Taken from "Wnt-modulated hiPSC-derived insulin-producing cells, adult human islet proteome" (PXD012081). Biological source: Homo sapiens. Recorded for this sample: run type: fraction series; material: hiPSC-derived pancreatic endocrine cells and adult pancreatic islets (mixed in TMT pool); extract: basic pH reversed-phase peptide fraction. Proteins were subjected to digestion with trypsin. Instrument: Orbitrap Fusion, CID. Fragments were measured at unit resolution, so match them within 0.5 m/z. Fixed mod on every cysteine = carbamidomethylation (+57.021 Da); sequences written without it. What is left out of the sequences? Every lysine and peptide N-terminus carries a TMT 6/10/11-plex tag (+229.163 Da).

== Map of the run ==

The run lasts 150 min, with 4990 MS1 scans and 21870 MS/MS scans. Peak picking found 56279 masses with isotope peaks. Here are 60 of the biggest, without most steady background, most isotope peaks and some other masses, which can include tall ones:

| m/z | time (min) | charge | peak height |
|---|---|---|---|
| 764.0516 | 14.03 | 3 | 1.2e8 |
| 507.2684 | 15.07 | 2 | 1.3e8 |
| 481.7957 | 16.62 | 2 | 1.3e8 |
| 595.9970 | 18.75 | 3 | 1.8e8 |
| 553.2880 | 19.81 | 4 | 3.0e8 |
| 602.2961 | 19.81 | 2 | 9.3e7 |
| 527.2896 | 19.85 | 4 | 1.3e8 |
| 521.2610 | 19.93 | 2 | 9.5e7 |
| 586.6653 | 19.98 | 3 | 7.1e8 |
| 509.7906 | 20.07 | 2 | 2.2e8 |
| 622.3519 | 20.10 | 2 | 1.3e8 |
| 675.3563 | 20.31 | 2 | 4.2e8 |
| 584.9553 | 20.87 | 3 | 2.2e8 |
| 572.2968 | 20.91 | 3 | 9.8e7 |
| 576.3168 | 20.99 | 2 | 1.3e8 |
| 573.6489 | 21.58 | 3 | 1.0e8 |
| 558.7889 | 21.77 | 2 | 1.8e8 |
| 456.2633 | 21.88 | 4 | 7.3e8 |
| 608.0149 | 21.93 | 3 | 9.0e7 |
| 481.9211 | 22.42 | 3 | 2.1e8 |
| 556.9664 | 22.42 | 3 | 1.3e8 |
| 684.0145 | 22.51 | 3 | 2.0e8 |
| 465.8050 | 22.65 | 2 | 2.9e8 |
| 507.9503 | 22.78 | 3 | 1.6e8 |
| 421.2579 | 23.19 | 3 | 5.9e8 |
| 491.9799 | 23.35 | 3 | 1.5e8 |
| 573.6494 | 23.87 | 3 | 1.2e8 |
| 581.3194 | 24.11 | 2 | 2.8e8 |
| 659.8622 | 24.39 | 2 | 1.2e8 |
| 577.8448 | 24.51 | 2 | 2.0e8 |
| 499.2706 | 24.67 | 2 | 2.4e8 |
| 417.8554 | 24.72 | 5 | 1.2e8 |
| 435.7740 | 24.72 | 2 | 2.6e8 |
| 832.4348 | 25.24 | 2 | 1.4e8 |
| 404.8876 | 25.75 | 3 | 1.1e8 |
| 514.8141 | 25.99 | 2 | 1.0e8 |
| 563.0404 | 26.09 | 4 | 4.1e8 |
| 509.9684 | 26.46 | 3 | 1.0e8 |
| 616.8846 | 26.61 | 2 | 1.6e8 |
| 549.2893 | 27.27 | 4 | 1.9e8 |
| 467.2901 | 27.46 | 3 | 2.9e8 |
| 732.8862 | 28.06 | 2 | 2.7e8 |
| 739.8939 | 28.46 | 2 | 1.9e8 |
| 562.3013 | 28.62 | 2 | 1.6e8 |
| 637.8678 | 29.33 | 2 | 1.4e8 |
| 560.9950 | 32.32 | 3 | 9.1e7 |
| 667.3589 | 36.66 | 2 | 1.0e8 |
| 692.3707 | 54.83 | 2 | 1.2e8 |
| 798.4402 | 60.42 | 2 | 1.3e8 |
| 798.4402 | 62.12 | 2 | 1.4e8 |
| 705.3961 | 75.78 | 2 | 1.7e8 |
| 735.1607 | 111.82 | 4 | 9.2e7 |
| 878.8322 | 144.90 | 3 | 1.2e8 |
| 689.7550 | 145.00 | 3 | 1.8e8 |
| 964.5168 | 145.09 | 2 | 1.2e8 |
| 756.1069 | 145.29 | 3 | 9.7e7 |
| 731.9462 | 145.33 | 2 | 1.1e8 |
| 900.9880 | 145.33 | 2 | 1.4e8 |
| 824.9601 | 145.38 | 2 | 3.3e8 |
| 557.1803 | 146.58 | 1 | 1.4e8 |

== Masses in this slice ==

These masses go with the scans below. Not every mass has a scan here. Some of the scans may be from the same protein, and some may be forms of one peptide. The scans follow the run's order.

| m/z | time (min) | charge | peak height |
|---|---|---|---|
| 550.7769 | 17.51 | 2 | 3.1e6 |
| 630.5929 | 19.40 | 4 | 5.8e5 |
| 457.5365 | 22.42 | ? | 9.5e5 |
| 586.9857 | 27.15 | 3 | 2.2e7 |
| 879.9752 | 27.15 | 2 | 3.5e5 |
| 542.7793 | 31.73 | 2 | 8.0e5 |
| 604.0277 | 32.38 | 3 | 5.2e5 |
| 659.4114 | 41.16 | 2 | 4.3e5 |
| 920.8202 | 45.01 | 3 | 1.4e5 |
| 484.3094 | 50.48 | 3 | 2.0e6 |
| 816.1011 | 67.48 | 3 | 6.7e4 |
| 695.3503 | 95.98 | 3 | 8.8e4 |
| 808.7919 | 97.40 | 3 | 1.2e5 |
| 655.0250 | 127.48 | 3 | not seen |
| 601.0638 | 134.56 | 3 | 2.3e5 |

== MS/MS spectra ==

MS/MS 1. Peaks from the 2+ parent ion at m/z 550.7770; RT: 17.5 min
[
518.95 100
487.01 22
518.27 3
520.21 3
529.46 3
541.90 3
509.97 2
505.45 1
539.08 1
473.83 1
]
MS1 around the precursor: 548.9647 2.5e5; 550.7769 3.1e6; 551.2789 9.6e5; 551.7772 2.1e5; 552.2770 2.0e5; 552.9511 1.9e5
Call: IMM(ox)M(ox)GTR (0.30); or IM(ox)M(ox)MGTR (0.15); or IM(ox)MM(ox)GTR (0.15); or none of these (0.40)
Source protein: Ubiquitin-like domain-containing CTD phosphatase 1 (UBLCP1, Q8WVY7), if the peptide is right
Assignments (best match): 541.90 is prec-H2O 2+

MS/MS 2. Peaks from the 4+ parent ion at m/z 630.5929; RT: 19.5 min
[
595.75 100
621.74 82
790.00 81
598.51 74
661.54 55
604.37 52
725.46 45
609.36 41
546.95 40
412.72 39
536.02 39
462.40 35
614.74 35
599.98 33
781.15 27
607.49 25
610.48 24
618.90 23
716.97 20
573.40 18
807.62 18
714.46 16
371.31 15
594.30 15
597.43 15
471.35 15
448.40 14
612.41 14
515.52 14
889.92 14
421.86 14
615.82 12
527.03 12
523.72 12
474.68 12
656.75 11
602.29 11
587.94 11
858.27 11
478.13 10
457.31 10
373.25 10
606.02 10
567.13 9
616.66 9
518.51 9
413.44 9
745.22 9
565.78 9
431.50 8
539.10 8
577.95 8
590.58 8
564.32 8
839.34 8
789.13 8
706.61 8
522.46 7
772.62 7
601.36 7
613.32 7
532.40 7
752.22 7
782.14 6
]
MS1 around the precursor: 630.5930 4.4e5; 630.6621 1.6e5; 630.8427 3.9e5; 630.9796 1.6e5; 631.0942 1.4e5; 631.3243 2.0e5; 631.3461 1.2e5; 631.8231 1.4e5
Call: HNLM(ox)TVEQNN(deam)GSSQKK (0.98)
Source protein: Serine/threonine-protein kinase PRP4 homolog (PRP4K, Q13523)
Assignments: 371.31 is b4 2+ | 421.86 is b5 2+ | 431.50 is y3 2+ | 471.35 is b6 2+ | 518.51 is y5 2+ | 536.02 is b7 2+ | 546.95 is y6 2+ | 594.30 is b3 | 599.98 is b8 2+ | 604.37 is y7 2+ | 656.75 is b9 2+ | 661.54 is y8 2+ | 714.46 is b10 2+ | 725.46 is y9 2+ | 790.00 is y10 2+ | 839.34 is y11 2+ | 889.92 is y12 2+

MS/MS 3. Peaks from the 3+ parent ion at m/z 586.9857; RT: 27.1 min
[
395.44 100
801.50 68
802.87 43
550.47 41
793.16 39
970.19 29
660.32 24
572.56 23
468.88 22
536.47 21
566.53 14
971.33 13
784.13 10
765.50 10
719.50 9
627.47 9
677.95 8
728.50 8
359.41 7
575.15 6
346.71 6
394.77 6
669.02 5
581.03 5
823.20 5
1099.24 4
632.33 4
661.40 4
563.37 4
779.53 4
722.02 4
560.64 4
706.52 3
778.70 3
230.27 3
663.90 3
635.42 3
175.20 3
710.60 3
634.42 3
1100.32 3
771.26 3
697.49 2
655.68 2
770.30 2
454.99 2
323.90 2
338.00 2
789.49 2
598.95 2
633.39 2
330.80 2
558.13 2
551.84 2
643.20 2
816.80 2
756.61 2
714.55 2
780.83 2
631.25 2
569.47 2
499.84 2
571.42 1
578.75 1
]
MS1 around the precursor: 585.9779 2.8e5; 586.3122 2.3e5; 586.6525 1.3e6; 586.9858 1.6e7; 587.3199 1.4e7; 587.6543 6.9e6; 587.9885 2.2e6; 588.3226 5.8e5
Call: SKDFYPGTTER (0.99)
Source protein: RNA-binding protein Nova-1 (NOVA1, P51513) (or a close relative)
Assignments: 395.44 is b3 2+ | 468.88 is b4 2+ | 550.47 is b5 2+ | 581.03 is prec-H2O 3+ | 598.95 is b6 2+ | 627.47 is b7 2+ | 660.32 is y6 | 661.40 is y6 isotope | 677.95 is b8 2+ | 719.50 is b9-H2O 2+ | 722.02 is y10 2+ | 728.50 is b9 2+ | 771.26 is b3-H2O | 784.13 is b10-H2O 2+ or b10-NH3 2+ | 789.49 is b3 | 793.16 is b10 2+ | 823.20 is y7 | 970.19 is y8 | 971.33 is y8 isotope

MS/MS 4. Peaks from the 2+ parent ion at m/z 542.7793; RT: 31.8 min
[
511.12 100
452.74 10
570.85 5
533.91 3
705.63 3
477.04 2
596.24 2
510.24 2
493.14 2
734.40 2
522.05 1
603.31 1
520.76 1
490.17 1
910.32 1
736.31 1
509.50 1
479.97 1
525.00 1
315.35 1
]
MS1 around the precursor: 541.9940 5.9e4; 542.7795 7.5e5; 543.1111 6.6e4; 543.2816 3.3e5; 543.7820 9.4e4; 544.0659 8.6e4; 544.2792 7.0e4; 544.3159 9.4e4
Call: IM(ox)MMGTR (0.65); or IMMM(ox)GTR (0.15); or IMM(ox)MGTR (0.10)
Source protein: Ubiquitin-like domain-containing CTD phosphatase 1 (UBLCP1, Q8WVY7)
Assignments (best match): 533.91 is prec-H2O 2+

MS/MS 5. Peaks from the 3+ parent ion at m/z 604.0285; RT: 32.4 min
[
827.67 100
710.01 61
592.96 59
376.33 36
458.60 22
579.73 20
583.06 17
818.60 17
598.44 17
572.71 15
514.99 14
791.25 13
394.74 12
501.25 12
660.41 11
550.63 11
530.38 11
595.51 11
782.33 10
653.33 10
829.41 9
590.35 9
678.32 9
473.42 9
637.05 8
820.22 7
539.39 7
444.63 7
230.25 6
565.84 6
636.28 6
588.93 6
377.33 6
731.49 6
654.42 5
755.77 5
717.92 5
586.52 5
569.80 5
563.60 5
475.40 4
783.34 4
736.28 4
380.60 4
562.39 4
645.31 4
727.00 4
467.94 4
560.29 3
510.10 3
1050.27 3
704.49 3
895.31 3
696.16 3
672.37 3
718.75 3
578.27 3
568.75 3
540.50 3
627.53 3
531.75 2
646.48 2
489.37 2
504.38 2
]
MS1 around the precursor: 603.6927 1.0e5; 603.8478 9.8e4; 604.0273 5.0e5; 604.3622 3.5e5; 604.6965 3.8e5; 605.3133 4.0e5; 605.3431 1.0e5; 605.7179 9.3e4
Call: AKEQIENYK (0.99)
Source protein: Alpha-(1,6)-fucosyltransferase (FUT8, Q9BYC5)
Assignments: 376.33 is y1 | 377.33 is y1 isotope | 394.74 is b3 2+ | 458.60 is b4 2+ | 514.99 is b5 2+ | 539.39 is y2 | 540.50 is y2 isotope | 579.73 is b6 2+ | 653.33 is y3 | 654.42 is y3 isotope | 717.92 is b8 2+ | 782.33 is y4 | 783.34 is y4 isotope

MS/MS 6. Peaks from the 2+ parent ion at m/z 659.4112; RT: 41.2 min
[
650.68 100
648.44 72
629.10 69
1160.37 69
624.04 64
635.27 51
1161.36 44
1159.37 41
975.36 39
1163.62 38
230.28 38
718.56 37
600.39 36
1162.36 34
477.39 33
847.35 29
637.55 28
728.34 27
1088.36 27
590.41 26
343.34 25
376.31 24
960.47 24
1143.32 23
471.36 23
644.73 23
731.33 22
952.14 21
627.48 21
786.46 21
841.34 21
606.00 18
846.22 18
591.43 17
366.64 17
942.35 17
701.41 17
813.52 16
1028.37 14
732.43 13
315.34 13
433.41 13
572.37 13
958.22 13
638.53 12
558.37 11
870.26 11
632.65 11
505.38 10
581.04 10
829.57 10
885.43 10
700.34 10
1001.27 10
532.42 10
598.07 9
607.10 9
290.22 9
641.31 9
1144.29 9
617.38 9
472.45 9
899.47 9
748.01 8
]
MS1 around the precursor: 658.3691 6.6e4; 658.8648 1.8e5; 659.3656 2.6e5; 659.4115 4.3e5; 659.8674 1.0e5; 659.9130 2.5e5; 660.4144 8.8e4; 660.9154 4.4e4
Call: IQEQITK (0.55); or LQEQLTK (0.45)
Source protein: Nesprin-1 (SYNE1, Q8NF91) (or a close relative)
Assignments (best match): 315.34 is a1 | 343.34 is b1 | 376.31 is y1 | 471.36 is b2 | 472.45 is b2 isotope | 477.39 is y2 | 572.37 is a3 | 590.41 is y3 | 600.39 is b3 | 650.68 is prec-H2O 2+ | 718.56 is y4 | 728.34 is b4 | 813.52 is a5 | 829.57 is y5-H2O

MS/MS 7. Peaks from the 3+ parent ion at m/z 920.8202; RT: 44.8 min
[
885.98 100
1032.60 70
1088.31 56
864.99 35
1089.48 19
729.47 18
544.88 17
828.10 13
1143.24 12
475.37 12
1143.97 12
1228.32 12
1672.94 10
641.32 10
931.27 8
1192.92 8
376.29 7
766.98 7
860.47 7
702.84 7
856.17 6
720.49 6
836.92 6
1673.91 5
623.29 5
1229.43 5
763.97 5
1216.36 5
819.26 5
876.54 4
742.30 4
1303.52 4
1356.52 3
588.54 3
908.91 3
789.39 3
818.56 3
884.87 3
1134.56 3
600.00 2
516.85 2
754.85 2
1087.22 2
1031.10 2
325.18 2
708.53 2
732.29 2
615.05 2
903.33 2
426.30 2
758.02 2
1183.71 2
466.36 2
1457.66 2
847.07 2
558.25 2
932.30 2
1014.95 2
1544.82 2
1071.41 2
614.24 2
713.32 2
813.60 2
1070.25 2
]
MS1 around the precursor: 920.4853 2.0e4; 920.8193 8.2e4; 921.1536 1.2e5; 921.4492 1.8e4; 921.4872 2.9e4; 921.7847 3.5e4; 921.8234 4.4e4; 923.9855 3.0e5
Call: EAQSSQATPVQTSQPDSSNIVK (0.99)
Source protein: 5'-3' exoribonuclease 1 (XRN1, Q8IZH2)
Assignments: 376.29 is y1 | 475.37 is y2 | 544.88 is y8 2+ | 558.25 is b3 | 588.54 is y3 | 702.84 is y11 2+ | 720.49 is b12-H2O 2+ | 729.47 is b12 2+ | 732.29 is b5 | 758.02 is y12-H2O 2+ | 763.97 is b13-H2O 2+ | 766.98 is y12 2+ | 789.39 is y5 | 828.10 is b14-H2O 2+ | 836.92 is b14 2+ | 856.17 is y14-H2O 2+ | 860.47 is b6 | 864.99 is y14 2+ | 876.54 is y6 | 931.27 is b7 | 932.30 is b7 isotope | 1032.60 is b8 | 1087.22 is b19 2+ | 1088.31 is y8 | 1089.48 is y8 isotope | 1134.56 is b20-H2O 2+ | 1143.24 is b20 2+ | 1356.52 is b11 | 1457.66 is b12 | 1544.82 is b13 | 1672.94 is b14 | 1673.91 is b14 isotope

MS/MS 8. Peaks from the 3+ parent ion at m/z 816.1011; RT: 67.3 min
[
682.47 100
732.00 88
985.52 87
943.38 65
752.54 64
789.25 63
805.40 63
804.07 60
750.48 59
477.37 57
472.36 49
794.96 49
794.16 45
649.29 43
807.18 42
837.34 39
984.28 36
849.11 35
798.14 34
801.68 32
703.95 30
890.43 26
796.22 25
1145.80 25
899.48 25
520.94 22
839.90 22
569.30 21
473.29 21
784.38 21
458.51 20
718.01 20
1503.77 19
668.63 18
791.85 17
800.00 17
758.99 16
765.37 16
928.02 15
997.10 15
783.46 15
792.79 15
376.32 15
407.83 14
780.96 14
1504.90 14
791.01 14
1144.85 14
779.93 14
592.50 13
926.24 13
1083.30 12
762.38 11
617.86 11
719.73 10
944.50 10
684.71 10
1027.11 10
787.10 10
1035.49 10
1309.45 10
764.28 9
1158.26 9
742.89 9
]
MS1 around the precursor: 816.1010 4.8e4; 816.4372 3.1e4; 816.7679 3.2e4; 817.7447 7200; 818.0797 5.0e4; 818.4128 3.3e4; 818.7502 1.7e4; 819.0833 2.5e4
Call: IERGEEPPPEVFSTGDTK (0.99)
Source protein: AT-rich interactive domain-containing protein 1B (ARID1B, Q8NFD5)
Assignments: 376.32 is y1 | 407.83 is b5 2+ | 472.36 is b2 or b6 2+ | 477.37 is y2 | 520.94 is b7 2+ | 569.30 is b8 2+ | 592.50 is y3 | 617.86 is b9 2+ | 649.29 is y4 | 682.47 is b10 2+ | 703.95 is y11 2+ | 732.00 is b11 2+ | 750.48 is y5 | 752.54 is y12 2+ | 805.40 is b12 2+ | 837.34 is y6 | 839.90 is b13-H2O 2+ | 849.11 is b13 2+ | 890.43 is b14-H2O 2+ | 899.48 is b14 2+ | 928.02 is b15 2+ | 943.38 is b6 | 944.50 is b6 isotope | 984.28 is y7 | 985.52 is b16 2+ | 1027.11 is b17-H2O 2+ | 1083.30 is y8 | 1309.45 is y10 | 1503.77 is y12 | 1504.90 is y12 isotope

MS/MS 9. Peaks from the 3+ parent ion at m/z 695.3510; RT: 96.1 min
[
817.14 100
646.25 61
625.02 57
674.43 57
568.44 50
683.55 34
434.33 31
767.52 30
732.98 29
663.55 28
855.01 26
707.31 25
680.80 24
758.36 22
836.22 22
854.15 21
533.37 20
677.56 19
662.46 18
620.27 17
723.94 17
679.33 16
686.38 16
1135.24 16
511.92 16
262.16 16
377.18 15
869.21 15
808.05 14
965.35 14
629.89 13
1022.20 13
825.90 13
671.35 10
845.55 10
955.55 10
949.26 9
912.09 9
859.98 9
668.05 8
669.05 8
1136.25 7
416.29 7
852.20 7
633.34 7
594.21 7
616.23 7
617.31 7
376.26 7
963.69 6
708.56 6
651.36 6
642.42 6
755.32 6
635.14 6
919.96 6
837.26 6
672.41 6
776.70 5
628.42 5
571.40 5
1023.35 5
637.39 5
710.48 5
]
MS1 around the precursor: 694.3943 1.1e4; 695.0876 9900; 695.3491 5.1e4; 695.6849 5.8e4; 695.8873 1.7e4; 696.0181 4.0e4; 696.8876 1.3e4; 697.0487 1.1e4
Call: YEESNLGLLESSVGDSR (0.99)
Source protein: Actin-histidine N-methyltransferase (SETD3, Q86TU7)
Assignments: 262.16 is y2 | 377.18 is y3 | 416.29 is y4-H2O | 434.33 is y4 | 533.37 is y5 | 568.44 is b8 2+ | 620.27 is y6 | 625.02 is b9 2+ | 633.34 is b3-H2O | 651.36 is b3 | 707.31 is y7 | 723.94 is b11-H2O 2+ | 732.98 is b11 2+ | 767.52 is b12-H2O 2+ | 776.70 is b12 2+ | 817.14 is b13-H2O 2+ | 825.90 is b13 2+ | 836.22 is y8 | 837.26 is y8 isotope | 845.55 is b14-H2O 2+ | 852.20 is b5 | 912.09 is b15 2+ | 949.26 is y9 | 955.55 is b16 2+ | 965.35 is b6

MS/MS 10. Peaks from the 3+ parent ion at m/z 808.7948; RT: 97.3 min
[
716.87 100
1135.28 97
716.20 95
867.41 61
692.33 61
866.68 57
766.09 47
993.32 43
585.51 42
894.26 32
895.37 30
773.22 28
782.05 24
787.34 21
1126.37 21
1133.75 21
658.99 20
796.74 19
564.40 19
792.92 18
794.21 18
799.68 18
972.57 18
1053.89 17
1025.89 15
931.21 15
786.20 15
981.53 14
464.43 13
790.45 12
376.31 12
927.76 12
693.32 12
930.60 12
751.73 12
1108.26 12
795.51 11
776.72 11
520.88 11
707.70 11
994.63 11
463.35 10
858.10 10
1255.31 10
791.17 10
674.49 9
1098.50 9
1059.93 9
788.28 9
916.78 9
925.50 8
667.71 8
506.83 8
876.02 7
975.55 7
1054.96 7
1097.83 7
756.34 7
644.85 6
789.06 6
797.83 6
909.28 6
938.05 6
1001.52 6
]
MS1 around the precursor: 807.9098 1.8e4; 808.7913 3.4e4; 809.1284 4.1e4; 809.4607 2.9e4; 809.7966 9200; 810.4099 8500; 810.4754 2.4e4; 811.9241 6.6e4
Call: SGPVKLEFDVSDGATSK (0.99)
Source protein: Transforming acidic coiled-coil-containing protein 3 (TACC3, Q9Y6A5)
Assignments: 376.31 is y1 | 463.35 is y2 | 464.43 is b5 2+ | 520.88 is b6 2+ | 564.40 is y3 | 585.51 is b7 2+ | 658.99 is b8 2+ | 692.33 is y5 | 693.32 is y5 isotope | 716.87 is b9 2+ | 766.09 is b10 2+ | 858.10 is b12-H2O 2+ | 867.41 is b12 2+ | 894.26 is y7 | 927.76 is y13 2+ or b5 | 931.21 is b14 2+ | 972.57 is b15-H2O 2+ | 975.55 is y8-H2O | 981.53 is b15 2+ | 993.32 is y8 | 1025.89 is y15 2+ | 1108.26 is y9

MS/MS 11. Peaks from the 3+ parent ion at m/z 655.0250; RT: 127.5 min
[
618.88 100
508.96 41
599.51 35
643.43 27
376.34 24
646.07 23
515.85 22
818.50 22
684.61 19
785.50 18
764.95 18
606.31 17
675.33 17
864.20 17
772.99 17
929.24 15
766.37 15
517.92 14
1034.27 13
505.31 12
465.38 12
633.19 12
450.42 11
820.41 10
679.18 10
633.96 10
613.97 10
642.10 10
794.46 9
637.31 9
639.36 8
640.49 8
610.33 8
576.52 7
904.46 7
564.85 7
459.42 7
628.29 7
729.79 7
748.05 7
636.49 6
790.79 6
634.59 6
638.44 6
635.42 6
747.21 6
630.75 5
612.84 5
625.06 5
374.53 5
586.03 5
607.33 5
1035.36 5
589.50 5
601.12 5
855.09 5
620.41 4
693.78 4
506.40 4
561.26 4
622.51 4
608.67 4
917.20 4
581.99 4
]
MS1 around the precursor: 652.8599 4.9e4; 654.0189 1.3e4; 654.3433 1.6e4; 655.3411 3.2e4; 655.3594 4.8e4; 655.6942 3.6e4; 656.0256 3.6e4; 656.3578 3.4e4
Call: LQYLTSVYCTEK (0.99)
Source protein: Nesprin-1 (SYNE1, Q8NF91)
Assignments: 376.34 is y1 | 465.38 is y5 2+ | 505.31 is y2 | 506.40 is y2 isotope | 508.96 is b7-H2O 2+ | 517.92 is b7 2+ | 599.51 is b8 2+ | 606.31 is y3 | 607.33 is y3 isotope | 608.67 is y8 2+ | 679.18 is b9 2+ | 766.37 is y4 | 785.50 is b11-H2O 2+ | 794.46 is b11 2+ | 929.24 is y5

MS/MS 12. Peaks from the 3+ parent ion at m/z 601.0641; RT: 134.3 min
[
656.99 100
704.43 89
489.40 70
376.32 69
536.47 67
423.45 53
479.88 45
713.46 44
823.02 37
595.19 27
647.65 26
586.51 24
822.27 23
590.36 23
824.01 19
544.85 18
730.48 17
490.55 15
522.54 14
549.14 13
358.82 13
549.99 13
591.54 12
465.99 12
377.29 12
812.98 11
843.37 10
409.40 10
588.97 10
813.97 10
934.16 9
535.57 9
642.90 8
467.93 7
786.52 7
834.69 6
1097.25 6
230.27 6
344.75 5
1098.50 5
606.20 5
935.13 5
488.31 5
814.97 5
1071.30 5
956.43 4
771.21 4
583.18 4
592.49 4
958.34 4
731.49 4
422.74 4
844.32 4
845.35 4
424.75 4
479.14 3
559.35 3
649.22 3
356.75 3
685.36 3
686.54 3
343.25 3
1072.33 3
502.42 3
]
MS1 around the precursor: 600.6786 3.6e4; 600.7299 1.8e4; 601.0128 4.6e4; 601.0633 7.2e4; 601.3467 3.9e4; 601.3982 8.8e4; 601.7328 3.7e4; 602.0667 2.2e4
Call: KEEILQILK (0.99)
Source protein: Microsomal triglyceride transfer protein large subunit (MTTP, P55157)
Assignments: 358.82 is b2 2+ | 376.32 is y1 | 377.29 is y1 isotope | 423.45 is b3 2+ | 479.14 is y6 2+ | 479.88 is b4 2+ | 489.40 is y2 | 490.55 is y2 isotope | 536.47 is b5 2+ | 595.19 is prec-H2O 3+ | 656.99 is b7 2+ | 704.43 is b8-H2O 2+ | 713.46 is b8 2+ | 730.48 is y4 | 731.49 is y4 isotope | 843.37 is y5 | 844.32 is y5 isotope | 845.35 is b3

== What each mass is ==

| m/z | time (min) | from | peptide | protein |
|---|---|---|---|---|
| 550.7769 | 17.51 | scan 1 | IMM(ox)M(ox)GTR (only a guess) | UBLCP1, if the peptide is right |
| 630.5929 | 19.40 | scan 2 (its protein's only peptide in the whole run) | HNLM(ox)TVEQNN(deam)GSSQKK | PRP4K (rests on one peptide) |
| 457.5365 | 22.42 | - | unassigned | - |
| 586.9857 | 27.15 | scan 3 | SKDFYPGTTER | NOVA1 (or a close relative) |
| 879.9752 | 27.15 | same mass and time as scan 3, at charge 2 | SKDFYPGTTER | NOVA1 (or a close relative) |
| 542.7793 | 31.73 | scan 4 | IM(ox)MMGTR (site uncertain) | UBLCP1 |
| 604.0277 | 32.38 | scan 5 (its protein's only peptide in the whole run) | AKEQIENYK | FUT8 (rests on one peptide) |
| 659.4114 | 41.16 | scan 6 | IQEQITK (I or L uncertain) | SYNE1 (or a close relative) |
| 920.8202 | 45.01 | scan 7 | EAQSSQATPVQTSQPDSSNIVK | XRN1 |
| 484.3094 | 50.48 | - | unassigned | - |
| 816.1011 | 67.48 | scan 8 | IERGEEPPPEVFSTGDTK | ARID1B |
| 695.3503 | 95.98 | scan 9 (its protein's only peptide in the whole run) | YEESNLGLLESSVGDSR | SETD3 (rests on one peptide) |
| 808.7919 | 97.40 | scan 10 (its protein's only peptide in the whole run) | SGPVKLEFDVSDGATSK | TACC3 (rests on one peptide) |
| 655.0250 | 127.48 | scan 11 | LQYLTSVYCTEK | SYNE1 |
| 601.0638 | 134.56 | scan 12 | KEEILQILK | MTTP |

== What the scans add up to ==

- Scans 6 and 11: 2 peptides of Nesprin-1 (SYNE1, Q8NF91). These scans cover residues 2485-2491 and 5590-5601 of its 8797 residues. 1 of the peptides could also come from a close relative.